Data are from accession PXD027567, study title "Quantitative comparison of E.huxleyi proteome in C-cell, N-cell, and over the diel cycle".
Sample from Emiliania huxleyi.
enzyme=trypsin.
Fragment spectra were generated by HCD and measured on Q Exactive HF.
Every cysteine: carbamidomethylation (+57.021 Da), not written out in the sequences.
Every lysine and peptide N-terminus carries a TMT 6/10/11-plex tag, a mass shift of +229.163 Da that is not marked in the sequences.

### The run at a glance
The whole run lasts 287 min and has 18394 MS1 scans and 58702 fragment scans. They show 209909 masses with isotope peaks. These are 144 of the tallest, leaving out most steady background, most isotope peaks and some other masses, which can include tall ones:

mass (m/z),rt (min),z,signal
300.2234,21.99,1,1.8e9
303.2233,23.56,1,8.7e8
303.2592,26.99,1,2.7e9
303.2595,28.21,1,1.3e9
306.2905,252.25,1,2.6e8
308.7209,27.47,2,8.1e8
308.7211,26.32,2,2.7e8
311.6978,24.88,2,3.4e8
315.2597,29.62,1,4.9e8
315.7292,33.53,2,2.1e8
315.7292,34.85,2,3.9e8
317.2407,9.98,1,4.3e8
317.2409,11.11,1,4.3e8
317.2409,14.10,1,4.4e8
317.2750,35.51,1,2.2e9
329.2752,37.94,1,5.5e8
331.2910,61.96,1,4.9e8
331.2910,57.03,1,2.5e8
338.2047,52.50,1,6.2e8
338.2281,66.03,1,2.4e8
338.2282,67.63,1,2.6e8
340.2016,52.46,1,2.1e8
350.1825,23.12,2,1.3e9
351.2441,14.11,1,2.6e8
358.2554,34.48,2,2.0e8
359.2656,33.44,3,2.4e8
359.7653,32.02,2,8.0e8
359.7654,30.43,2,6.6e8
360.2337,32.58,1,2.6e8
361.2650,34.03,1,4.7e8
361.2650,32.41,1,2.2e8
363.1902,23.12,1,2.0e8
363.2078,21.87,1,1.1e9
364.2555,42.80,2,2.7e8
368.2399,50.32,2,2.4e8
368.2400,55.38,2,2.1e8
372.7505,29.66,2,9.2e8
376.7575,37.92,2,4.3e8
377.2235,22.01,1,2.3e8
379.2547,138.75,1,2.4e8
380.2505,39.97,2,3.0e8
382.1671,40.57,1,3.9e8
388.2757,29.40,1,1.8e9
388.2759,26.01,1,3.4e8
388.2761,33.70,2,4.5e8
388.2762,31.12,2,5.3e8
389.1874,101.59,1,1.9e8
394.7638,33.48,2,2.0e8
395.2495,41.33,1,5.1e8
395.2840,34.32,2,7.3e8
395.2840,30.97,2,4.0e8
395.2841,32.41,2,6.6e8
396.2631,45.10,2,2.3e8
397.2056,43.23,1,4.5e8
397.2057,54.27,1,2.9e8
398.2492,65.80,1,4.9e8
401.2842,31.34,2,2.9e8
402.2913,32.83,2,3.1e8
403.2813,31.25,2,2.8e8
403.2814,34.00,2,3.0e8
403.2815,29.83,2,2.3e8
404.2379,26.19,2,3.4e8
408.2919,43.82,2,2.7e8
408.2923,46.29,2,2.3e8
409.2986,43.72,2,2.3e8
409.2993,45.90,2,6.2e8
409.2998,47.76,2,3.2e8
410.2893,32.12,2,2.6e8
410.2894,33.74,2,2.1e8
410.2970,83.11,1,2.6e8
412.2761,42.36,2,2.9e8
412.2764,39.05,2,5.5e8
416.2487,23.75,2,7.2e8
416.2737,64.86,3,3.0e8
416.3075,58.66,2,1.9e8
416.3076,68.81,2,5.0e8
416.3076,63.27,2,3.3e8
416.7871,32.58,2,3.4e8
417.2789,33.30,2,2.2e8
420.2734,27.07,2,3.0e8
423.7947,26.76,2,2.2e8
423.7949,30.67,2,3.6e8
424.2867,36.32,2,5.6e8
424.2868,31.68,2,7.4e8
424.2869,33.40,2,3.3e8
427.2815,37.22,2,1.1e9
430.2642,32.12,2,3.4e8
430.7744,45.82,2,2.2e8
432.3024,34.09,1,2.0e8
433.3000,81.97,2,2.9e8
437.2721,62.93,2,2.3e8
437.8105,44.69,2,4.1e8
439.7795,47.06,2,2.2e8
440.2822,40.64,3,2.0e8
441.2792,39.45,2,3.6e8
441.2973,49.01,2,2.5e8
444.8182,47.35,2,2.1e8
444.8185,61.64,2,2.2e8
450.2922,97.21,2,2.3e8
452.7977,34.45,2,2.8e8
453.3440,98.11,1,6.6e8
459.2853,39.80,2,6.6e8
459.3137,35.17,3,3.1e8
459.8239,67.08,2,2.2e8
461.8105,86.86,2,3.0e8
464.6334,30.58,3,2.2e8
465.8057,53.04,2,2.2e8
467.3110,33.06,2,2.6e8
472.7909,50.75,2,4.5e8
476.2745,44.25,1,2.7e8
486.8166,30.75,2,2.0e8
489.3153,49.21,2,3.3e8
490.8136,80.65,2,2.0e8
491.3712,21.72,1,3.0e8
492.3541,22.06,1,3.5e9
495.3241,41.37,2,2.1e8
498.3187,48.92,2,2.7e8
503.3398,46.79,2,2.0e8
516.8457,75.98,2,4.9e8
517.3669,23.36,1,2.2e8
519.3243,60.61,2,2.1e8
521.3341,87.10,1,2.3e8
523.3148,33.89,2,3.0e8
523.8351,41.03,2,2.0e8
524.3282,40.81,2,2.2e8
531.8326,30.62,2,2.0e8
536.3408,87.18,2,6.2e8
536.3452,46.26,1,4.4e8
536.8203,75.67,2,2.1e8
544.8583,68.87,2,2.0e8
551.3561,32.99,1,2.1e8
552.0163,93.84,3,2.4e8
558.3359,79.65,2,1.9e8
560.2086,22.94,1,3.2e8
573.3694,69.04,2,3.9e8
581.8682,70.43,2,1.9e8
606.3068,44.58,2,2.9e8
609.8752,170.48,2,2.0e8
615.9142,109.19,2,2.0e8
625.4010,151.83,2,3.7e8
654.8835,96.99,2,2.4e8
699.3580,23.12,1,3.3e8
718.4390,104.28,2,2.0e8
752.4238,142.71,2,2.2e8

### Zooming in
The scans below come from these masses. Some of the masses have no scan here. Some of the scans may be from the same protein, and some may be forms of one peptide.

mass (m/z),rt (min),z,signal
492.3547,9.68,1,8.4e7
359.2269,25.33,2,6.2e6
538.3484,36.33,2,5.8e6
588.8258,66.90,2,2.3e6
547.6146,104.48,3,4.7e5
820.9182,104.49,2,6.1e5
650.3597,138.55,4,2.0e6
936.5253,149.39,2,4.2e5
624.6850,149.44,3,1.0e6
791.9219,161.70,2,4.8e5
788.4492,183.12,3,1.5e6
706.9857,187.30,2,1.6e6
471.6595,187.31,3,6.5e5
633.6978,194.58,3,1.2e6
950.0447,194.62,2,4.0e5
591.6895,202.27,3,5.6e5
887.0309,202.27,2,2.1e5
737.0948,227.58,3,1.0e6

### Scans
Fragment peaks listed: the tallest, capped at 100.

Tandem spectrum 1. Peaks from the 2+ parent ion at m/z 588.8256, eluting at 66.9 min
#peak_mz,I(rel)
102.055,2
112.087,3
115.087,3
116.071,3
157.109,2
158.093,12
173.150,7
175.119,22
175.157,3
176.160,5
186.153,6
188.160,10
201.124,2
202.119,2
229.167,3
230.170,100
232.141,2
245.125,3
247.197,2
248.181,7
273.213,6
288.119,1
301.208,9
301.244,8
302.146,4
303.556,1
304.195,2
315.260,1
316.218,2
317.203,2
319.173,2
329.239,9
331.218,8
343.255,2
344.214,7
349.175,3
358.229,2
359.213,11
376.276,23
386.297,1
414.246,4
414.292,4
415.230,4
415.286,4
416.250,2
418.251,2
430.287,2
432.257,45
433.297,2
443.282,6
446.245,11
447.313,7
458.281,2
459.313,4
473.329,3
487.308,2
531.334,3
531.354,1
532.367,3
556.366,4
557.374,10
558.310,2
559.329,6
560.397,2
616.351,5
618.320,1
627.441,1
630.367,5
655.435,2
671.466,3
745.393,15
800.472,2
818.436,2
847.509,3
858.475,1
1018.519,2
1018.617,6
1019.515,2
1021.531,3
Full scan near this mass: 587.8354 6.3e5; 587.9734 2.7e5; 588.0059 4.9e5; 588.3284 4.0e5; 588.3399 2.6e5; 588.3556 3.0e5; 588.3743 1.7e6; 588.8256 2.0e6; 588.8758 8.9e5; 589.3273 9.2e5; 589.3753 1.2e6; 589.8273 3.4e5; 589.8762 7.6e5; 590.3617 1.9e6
Fragment assignments:
- y1 +R, 175.119
- y3 +GS, 319.173
- y4 +L, 432.257
- y6 +AD, 618.320
- y8 +SI, 818.436
- b1 +E, 359.213
- b2 +S, 446.245
- b3 +I, 559.329
- b4 +A, 630.367
- b5 +D, 745.393
- b6 +L, 858.475
- y1-18, 157.109
- y1-17, 158.093
- y2-17, 245.125
- y3-17, 302.146
- y4-18, 414.246
- y4-17, 415.230
- a1, 331.218
- a2, 418.251
- a3, 531.334
- imm. E, 102.055
- imm. R-17, 112.087
- intact tag, 230.170
Proposed sequence: ESIADLGSR (fairly confident)

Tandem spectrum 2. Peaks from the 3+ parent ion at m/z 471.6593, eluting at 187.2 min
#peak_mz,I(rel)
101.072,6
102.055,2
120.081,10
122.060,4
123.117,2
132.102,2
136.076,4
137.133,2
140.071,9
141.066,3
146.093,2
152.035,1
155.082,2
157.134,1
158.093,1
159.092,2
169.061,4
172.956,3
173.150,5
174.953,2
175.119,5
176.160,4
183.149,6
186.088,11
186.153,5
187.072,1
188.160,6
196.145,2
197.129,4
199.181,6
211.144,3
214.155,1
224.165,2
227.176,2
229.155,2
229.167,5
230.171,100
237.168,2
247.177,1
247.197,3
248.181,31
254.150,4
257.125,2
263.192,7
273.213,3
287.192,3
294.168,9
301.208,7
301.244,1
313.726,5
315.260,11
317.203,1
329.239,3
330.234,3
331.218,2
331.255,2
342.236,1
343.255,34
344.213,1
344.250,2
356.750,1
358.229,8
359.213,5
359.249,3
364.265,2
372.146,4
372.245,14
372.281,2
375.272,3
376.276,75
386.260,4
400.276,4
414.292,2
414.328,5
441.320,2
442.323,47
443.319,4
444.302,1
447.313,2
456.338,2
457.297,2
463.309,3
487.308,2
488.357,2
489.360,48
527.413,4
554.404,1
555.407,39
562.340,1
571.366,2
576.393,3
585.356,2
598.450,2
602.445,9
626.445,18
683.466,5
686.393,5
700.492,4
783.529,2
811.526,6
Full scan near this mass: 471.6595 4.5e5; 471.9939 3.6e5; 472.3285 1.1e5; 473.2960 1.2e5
Fragment assignments:
- y1 +K, 376.276
- y2 +L, 489.360
- y3 +L, 602.445
- b1 +L, 343.255
- b2 +V, 442.323
- b3 +I, 555.407
- b4 +A, 626.445
- b5 +G, 683.466
- b6 +Q, 811.526
- y1-17, 359.249
- a1, 315.260
- a2, 414.328
- a3, 527.413
- a4, 598.450
- a6, 783.529
- int GQ-28, 158.093
- int GQ, 186.088
- int LL-28, 199.181
- int LL, 227.176
- int AGQ, 257.125
- imm. Q, 101.072
- intact tag, 230.171
Proposed sequence: LVIAGQLLK (confident)

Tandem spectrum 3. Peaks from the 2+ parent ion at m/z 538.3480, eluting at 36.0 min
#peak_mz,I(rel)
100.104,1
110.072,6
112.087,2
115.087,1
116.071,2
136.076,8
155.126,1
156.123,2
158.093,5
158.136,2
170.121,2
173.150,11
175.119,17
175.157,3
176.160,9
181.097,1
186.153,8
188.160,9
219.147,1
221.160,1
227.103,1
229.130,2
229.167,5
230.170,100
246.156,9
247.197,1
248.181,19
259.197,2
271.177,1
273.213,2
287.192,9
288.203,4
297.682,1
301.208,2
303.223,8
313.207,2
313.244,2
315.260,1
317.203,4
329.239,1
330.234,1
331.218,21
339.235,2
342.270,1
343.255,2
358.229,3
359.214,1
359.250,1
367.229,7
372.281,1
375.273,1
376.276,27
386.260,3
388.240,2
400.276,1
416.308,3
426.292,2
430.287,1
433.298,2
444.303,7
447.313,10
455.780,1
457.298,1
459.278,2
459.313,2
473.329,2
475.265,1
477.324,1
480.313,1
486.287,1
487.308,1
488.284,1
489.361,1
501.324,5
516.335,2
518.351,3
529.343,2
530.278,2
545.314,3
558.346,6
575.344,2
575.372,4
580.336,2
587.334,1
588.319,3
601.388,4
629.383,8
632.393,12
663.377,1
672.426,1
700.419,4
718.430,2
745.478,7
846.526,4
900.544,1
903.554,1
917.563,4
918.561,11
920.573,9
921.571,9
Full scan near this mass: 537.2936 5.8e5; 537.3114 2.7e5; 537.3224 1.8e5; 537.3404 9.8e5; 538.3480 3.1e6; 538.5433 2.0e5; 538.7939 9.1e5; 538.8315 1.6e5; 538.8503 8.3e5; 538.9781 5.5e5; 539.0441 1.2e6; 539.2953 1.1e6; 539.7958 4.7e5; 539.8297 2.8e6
Fragment assignments:
- y1 +K, 376.276
- y2 +A, 447.313
- y3 +A, 518.351
- y4 +G, 575.372
- y5 +G, 632.393
- y6 +L, 745.478
- b1 +T, 331.218
- b2 +L, 444.303
- b3 +G, 501.324
- b4 +G, 558.346
- b5 +A, 629.383
- b6 +A, 700.419
- y1-17, 359.250
- y2-17, 430.287
- b2-18, 426.292
- a1, 303.223
- a2, 416.308
- a3, 473.329
- a5, 601.388
- a6, 672.426
- precursor-18^2, 529.343
- intact tag, 230.170
Proposed sequence: TLGGAAK (tentative); alternatively TIGGAAK (tentative)
The I/L forms fit the peaks equally well.

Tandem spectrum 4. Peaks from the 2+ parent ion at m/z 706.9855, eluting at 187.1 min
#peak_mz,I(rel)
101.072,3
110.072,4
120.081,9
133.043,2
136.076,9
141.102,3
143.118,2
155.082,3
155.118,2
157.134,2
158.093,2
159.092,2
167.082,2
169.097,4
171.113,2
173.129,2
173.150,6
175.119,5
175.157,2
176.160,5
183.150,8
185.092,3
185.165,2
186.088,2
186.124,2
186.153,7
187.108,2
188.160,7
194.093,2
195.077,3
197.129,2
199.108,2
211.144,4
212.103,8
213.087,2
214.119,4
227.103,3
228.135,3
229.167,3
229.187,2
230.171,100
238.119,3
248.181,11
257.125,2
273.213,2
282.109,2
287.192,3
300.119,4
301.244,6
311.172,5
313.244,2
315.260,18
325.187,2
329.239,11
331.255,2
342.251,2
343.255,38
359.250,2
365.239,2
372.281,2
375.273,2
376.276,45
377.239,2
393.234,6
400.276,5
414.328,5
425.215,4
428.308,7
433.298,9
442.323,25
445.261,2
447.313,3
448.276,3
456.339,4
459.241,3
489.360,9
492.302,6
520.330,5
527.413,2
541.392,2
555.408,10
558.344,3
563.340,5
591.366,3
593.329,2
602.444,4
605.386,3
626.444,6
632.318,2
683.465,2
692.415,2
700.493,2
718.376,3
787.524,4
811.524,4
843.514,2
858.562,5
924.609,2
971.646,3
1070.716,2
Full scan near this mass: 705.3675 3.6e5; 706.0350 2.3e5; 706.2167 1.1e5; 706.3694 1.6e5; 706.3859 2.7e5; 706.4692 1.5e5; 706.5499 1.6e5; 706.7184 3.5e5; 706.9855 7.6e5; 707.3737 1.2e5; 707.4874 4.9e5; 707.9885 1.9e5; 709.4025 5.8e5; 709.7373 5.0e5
The same neutral mass as scan 2, at another charge and at about the same time. Shared peaks include that scan's b2, b3, b4, b5, b6, y1, y2 and y3.
Fragment assignments:
- y1 +K, 376.276
- y2 +L, 489.360
- y3 +L, 602.444
- y5 +GQ, 787.524
- y6 +A, 858.562
- y7 +I, 971.646
- y8 +V, 1070.716
- b1 +L, 343.255
- b2 +V, 442.323
- b3 +I, 555.408
- b4 +A, 626.444
- b5 +G, 683.465
- b6 +Q, 811.524
- b7 +L, 924.609
- y1-17, 359.250
- a1, 315.260
- a2, 414.328
- a3, 527.413
- int AGQ, 257.125
- imm. Q, 101.072
- intact tag, 230.171
Proposed sequence: LVIAGQLLK (confident)

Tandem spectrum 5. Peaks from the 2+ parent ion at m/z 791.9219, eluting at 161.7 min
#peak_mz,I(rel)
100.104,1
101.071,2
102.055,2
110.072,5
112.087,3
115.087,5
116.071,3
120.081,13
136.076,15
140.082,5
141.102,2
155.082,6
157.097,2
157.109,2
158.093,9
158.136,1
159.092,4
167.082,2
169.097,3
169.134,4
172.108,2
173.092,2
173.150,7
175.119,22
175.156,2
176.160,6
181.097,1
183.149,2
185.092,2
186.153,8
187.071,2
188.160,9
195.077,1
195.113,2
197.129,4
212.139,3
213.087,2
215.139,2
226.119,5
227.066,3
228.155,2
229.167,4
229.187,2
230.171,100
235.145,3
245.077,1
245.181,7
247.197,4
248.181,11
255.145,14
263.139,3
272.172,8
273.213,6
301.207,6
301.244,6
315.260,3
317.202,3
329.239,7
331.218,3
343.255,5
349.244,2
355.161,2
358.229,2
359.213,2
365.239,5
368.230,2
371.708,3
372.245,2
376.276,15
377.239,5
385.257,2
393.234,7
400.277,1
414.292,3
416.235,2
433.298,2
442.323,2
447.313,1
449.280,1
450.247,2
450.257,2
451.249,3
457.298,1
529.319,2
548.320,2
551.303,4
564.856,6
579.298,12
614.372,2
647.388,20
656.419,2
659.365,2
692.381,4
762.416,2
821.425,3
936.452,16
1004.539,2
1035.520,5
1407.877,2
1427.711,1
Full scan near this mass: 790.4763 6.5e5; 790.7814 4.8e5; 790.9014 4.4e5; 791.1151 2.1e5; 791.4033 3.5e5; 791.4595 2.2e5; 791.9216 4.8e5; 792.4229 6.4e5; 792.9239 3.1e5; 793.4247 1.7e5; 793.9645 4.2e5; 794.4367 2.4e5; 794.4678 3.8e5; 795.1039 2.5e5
Fragment assignments:
- y1 +R, 175.119
- y2 +P, 272.172
- y3 +L, 385.257
- y4 +Y, 548.320
- y5 +V, 647.388
- y6 +D, 762.416
- y8 +IE, 1004.539
- b1 +Y, 393.234
- b2 +G, 450.257
- b3 +E, 579.298
- b4 +I, 692.381
- b5 +E, 821.425
- b6 +D, 936.452
- b7 +V, 1035.520
- y1-18, 157.109
- y1-17, 158.093
- y2-17, 255.145
- y3-17, 368.230
- a1, 365.239
- a3, 551.303
- imm. E, 102.055
- imm. R-17, 112.087
- imm. Y, 136.076
- intact tag, 230.171
Proposed sequence: YGEIEDVYLPR (confident)

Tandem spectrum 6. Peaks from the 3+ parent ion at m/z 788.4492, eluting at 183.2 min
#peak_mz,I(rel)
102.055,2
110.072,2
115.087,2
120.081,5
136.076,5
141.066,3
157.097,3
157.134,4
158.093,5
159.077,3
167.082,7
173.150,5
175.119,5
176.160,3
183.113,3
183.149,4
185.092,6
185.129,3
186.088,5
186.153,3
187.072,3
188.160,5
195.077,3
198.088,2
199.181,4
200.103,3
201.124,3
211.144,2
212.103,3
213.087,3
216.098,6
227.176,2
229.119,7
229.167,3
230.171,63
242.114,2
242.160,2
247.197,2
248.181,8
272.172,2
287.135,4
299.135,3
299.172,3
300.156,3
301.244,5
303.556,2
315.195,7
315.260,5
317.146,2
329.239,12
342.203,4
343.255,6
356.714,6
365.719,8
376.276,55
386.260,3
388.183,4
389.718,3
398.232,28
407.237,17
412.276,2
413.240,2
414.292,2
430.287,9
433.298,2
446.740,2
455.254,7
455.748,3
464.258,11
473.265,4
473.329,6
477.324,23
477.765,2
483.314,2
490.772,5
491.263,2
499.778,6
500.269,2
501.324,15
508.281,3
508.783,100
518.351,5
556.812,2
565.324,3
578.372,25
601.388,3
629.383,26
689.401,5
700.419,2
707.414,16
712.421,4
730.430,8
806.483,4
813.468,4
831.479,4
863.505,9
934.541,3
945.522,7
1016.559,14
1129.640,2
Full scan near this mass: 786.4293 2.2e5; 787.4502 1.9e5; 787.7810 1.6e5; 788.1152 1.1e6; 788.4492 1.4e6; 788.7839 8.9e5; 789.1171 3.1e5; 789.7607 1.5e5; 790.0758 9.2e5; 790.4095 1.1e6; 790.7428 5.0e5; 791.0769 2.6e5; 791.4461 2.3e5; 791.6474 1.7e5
Fragment assignments:
- y1 +K, 376.276
- y2 +T, 477.324
- y3 +T, 578.372
- y4 +E, 707.414
- y5 +V, 806.483
- y6 +G, 863.505
- y7 +A, 934.541
- b1 +V, 329.239
- b2 +T, 430.287
- b3 +A, 501.324
- b4 +Q, 629.383
- b5 +T, 730.430
- b6 +T, 831.479
- b7 +N, 945.522
- b8 +A, 1016.559
- b9 +L, 1129.640
- y4-18, 689.401
- b2-18, 412.276
- b3-18, 483.314
- b5-18, 712.421
- b6-18, 813.468
- a1, 301.244
- a3, 473.329
- a4, 601.388
- int AAG, 200.103
- int TNA, 287.135
- int TTN-18, 299.135
- int NAL, 299.172
- int LDA, 300.156
- int TTN, 317.146
- int LLD, 342.203
- int TTNA, 388.183
- int ALLD, 413.240
- imm. E, 102.055
- intact tag, 230.171
Proposed sequence: VTAQTTNALLDAAGVETTK selected as M+1 (confident)

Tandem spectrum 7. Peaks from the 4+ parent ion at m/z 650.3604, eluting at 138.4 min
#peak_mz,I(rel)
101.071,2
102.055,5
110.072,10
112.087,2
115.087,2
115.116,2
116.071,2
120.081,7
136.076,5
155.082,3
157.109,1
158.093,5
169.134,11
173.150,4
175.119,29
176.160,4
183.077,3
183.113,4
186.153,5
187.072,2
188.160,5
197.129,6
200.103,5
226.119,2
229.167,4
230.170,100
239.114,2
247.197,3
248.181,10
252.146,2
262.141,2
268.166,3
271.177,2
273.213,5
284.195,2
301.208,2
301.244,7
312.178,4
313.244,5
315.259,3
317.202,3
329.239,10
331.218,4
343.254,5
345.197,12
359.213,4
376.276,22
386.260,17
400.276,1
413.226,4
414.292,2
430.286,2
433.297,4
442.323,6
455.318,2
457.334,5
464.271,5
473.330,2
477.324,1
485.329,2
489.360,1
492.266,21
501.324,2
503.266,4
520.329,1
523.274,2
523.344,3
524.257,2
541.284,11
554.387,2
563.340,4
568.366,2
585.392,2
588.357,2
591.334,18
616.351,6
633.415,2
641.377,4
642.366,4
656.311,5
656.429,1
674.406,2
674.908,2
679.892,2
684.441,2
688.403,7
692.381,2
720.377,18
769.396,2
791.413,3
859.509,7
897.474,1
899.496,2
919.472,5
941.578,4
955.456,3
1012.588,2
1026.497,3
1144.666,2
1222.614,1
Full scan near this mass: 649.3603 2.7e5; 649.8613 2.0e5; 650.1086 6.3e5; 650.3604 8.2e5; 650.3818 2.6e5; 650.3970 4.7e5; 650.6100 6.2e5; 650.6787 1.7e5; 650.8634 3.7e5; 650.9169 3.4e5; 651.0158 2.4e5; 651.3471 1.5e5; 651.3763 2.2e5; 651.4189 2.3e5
Fragment assignments:
- y1 +R, 175.119
- y2 +H, 312.178
- y3 +T, 413.226
- y4 +Q, 541.284
- y5 +D, 656.311
- y6 +L, 769.396
- y8 +GE, 955.456
- y9 +A, 1026.497
- y11 +PV, 1222.614
- b1 +D, 345.197
- b2 +F, 492.266
- b3 +V, 591.334
- b4 +E, 720.377
- b5 +A, 791.413
- b6 +Q, 919.472
- b8^2 +VK, 688.403
- y1-18, 157.109
- y1-17, 158.093
- y4-18, 523.274
- y4-17, 524.257
- y4-18^2, 262.141
- b8-17^2, 679.892
- a1, 317.202
- a2, 464.271
- a3, 563.340
- a4, 692.381
- int PVA, 268.166
- int VKP, 554.387
- int QVK, 585.392
- int AQVK, 656.429
- imm. Q, 101.071
- imm. E, 102.055
- imm. H, 110.072
- imm. R-17, 112.087
- imm. F, 120.081
- intact tag, 230.170
Proposed sequence: DFVEAQVKPVAGELDQTHR selected as M+1 (confident)

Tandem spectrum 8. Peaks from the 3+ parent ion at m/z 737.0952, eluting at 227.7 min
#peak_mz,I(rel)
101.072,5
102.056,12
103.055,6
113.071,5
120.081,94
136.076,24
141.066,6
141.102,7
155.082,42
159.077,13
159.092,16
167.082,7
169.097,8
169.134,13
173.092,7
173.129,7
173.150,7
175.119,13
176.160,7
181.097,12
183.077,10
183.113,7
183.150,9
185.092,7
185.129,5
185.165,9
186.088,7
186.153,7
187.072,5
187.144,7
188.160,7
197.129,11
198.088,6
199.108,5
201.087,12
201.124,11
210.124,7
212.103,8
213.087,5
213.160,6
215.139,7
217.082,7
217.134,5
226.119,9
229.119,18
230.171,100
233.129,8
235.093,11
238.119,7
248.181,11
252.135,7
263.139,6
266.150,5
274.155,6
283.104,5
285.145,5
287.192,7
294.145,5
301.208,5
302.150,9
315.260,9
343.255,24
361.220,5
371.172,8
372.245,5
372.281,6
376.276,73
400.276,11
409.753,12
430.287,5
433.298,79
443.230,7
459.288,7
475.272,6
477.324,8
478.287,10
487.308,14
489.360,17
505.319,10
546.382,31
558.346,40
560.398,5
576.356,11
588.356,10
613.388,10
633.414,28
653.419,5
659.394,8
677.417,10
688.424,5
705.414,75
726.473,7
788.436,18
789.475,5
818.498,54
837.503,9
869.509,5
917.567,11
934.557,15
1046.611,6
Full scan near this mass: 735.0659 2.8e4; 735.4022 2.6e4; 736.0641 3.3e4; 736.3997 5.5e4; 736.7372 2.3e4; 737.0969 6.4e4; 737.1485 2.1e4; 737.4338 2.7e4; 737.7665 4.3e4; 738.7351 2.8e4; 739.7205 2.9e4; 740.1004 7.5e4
Fragment assignments:
- y1 +K, 376.276
- y2 +G, 433.298
- y3 +L, 546.382
- y4 +S, 633.414
- y6 +GF, 837.503
- y7 +P, 934.557
- b1 +G, 287.192
- b2 +L, 400.276
- b3 +S, 487.308
- b4 +A, 558.346
- b5 +F, 705.414
- b6 +L, 818.498
- b7 +V, 917.567
- b8 +E, 1046.611
- a2, 372.281
- a5, 677.417
- int PGF, 302.150
- imm. E, 102.056
- imm. F, 120.081
- intact tag, 230.171
Proposed sequence: GLSAFLVEAGTPGFSLGK (confident)

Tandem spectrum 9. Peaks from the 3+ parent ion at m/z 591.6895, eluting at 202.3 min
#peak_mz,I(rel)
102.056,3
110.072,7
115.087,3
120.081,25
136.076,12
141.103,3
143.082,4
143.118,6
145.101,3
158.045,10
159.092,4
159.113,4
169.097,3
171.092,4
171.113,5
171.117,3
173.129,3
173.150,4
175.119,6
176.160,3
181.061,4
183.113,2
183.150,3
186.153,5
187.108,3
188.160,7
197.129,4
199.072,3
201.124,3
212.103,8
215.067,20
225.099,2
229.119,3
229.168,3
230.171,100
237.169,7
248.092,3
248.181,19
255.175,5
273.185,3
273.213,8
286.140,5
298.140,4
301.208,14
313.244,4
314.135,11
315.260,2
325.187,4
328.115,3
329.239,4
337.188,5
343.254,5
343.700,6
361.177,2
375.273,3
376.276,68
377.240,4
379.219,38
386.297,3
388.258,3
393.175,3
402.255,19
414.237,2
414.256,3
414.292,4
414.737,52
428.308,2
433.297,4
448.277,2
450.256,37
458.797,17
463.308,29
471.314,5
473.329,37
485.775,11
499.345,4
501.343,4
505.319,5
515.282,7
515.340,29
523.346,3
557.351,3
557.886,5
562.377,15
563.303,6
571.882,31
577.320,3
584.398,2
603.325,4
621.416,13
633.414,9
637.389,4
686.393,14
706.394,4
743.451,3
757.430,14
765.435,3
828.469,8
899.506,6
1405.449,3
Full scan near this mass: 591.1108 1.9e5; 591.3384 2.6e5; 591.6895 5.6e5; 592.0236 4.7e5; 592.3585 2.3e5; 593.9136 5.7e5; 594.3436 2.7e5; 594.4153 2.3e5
Fragment assignments:
- y1 +K, 376.276
- y2 +S, 463.308
- y3 +V, 562.377
- y4 +A, 633.414
- b3 +DVL, 557.351
- b4 +E, 686.393
- b5 +A, 757.430
- b6 +A, 828.469
- b7 +A, 899.506
- imm. E, 102.056
- intact tag, 230.171
Proposed sequence: DVLEAAAAAVAVSK (confident)

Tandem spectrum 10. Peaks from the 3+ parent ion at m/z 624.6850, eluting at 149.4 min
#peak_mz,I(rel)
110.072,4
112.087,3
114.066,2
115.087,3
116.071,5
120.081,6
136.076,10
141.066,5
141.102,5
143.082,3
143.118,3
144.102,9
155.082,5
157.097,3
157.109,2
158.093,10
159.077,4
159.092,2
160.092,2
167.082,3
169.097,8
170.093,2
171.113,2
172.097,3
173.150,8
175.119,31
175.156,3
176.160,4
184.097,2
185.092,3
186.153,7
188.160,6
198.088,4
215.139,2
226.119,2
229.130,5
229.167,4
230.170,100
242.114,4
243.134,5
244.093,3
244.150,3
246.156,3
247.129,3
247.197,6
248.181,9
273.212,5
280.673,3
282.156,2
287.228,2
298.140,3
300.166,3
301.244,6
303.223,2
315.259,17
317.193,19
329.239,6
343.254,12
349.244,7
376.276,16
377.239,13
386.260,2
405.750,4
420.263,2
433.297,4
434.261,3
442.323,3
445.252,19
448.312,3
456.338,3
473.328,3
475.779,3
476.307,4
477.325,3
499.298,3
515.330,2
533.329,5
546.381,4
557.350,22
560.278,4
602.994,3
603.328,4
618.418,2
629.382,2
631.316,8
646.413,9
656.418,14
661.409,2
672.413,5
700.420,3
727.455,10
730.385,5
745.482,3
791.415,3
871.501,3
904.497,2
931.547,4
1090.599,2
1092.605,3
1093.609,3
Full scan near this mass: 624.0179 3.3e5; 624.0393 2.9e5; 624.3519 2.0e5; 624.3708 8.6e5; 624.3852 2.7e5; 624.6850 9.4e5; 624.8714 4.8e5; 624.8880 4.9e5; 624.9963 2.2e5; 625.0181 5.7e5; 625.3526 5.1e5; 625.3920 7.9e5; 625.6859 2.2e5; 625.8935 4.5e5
Fragment assignments:
- y1 +R, 175.119
- y2 +A, 246.156
- y3 +A, 317.193
- y5 +GA, 445.252
- y6 +D, 560.278
- y7 +A, 631.316
- y8 +V, 730.385
- b1 +V, 329.239
- b2 +L, 442.323
- b3 +D, 557.350
- b4 +V, 656.418
- b5 +A, 727.455
- y1-18, 157.109
- y1-17, 158.093
- y2-17, 229.130
- y3-17, 300.166
- a1, 301.244
- int ADG, 244.093
- imm. R-17, 112.087
- intact tag, 230.170
Proposed sequence: VLDVATGTGVVADGAAAR (confident)

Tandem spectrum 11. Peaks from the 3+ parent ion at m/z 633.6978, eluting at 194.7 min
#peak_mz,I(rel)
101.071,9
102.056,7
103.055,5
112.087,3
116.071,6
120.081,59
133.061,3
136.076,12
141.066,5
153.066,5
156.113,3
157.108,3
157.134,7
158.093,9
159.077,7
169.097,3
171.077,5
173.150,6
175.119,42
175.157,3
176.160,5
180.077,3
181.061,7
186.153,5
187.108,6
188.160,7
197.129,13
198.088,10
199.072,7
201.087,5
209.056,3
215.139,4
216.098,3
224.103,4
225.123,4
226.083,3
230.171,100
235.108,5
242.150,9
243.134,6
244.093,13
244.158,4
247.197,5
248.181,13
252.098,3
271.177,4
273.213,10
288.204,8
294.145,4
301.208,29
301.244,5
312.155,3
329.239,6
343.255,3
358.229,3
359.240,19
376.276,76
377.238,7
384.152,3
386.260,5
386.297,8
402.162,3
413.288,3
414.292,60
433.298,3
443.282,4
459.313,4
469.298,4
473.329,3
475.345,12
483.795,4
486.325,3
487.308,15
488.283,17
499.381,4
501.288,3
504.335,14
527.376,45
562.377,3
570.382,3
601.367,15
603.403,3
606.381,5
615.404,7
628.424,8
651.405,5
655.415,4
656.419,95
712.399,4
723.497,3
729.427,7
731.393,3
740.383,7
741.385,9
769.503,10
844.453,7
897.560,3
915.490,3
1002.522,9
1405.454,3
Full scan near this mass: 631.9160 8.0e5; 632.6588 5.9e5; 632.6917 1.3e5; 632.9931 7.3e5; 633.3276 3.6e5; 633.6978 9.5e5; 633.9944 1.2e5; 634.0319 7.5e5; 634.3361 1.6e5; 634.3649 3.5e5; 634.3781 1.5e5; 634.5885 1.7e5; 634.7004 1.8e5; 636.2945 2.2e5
Fragment assignments:
- y1 +R, 175.119
- y2 +I, 288.204
- y3 +A, 359.240
- y4 +E, 488.283
- y5 +L, 601.367
- y6 +Q, 729.427
- y7 +D, 844.453
- y8 +A, 915.490
- y9 +S, 1002.522
- b1 +A, 301.208
- b2 +L, 414.292
- b3 +L, 527.376
- b4 +E, 656.419
- b5 +L, 769.503
- b6 +Q, 897.560
- y1-18, 157.108
- y1-17, 158.093
- y2-17, 271.177
- y6-17, 712.399
- a1, 273.213
- a2, 386.297
- a3, 499.381
- a4, 628.424
- int QSAD, 402.162
- imm. Q, 101.071
- imm. E, 102.056
- imm. R-17, 112.087
- intact tag, 230.171
Proposed sequence: ALLELQSADQLEAIR (confident)

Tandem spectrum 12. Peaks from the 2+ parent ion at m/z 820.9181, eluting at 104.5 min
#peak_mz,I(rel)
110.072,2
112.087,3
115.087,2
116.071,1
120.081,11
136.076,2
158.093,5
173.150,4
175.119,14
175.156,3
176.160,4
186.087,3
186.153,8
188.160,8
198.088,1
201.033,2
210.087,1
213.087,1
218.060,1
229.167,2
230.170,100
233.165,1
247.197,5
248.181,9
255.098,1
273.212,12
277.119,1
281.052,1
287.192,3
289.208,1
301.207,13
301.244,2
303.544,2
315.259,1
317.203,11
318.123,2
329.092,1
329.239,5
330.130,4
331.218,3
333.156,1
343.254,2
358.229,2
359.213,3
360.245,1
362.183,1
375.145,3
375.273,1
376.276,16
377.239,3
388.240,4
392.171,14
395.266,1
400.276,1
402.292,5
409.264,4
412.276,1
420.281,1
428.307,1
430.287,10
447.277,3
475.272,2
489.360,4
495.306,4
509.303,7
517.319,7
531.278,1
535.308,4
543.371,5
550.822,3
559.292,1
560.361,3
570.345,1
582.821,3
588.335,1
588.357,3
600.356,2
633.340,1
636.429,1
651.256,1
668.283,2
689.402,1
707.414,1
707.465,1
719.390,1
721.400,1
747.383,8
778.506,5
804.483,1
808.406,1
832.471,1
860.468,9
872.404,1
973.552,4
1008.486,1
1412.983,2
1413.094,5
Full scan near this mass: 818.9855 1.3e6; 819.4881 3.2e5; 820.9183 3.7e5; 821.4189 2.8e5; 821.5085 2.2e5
Fragment assignments:
- y1 +R, 175.119
- y3 +GC, 392.171
- y5 +FE, 668.283
- y8 +NLI, 1008.486
- b1 +A, 301.207
- b2 +S, 388.240
- b3 +S, 475.272
- b5 +TG, 633.340
- b6 +N, 747.383
- b7 +L, 860.468
- b8 +I, 973.552
- y1-17, 158.093
- y2-17, 318.123
- y3-17, 375.145
- y5-17, 651.256
- a1, 273.212
- a2, 360.245
- a3, 447.277
- a6, 719.390
- a7, 832.471
- imm. R-17, 112.087
- imm. F, 120.081
- intact tag, 230.170
Proposed sequence: ASSTGNLIFEGCR (confident)

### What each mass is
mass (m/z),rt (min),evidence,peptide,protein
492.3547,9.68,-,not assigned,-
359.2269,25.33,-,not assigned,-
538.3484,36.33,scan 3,TLGGAAK (I or L uncertain),Methyltransferase type 11 domain-containing protein (A0A7S3SPV4)
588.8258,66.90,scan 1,ESIADLGSR,Methyltransferase type 11 domain-containing protein (A0A7S3SPV4)
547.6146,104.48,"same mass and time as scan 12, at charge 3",ASSTGNLIFEGCR,"Isobutyryl-CoA dehydrogenase, mitochondrial (R1BL63)"
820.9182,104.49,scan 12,ASSTGNLIFEGCR,"Isobutyryl-CoA dehydrogenase, mitochondrial (R1BL63)"
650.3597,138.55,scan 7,DFVEAQVKPVAGELDQTHR selected as M+1,"Isobutyryl-CoA dehydrogenase, mitochondrial (R1BL63)"
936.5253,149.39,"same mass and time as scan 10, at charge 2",VLDVATGTGVVADGAAAR,Methyltransferase type 11 domain-containing protein (A0A7S3SPV4)
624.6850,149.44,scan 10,VLDVATGTGVVADGAAAR,Methyltransferase type 11 domain-containing protein (A0A7S3SPV4)
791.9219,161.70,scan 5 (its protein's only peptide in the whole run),YGEIEDVYLPR,RRM domain-containing protein (R1FDM7) (rests on one peptide)
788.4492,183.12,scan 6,VTAQTTNALLDAAGVETTK selected as M+1,Methyltransferase type 11 domain-containing protein (A0A7S3SPV4)
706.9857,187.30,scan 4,LVIAGQLLK,"Isobutyryl-CoA dehydrogenase, mitochondrial (R1BL63)"
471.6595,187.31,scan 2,LVIAGQLLK,"Isobutyryl-CoA dehydrogenase, mitochondrial (R1BL63)"
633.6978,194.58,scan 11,ALLELQSADQLEAIR,Methyltransferase type 11 domain-containing protein (A0A7S3SPV4)
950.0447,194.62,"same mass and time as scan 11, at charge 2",ALLELQSADQLEAIR,Methyltransferase type 11 domain-containing protein (A0A7S3SPV4)
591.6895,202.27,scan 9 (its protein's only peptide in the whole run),DVLEAAAAAVAVSK,Uncharacterized protein (A0A7S3SR64) (rests on one peptide)
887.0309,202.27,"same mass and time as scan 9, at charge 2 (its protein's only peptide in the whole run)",DVLEAAAAAVAVSK,Uncharacterized protein (A0A7S3SR64) (rests on one peptide)
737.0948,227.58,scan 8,GLSAFLVEAGTPGFSLGK,"Isobutyryl-CoA dehydrogenase, mitochondrial (R1BL63)"

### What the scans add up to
- Scans 1, 3, 6, 10 and 11: 5 peptides of Methyltransferase type 11 domain-containing protein (EHUX00137_LOCUS24679, A0A7S3SPV4). These scans cover residues 74-92, 102-110, 126-143, 318-332 and 379-385 of its 417 residues.
- Scans 2, 4, 7, 8 and 12: 4 peptides of Isobutyryl-CoA dehydrogenase, mitochondrial (EMIHUDRAFT_437926, R1BL63). These scans cover residues 49-67, 211-228, 237-249 and 425-433 of its 437 residues.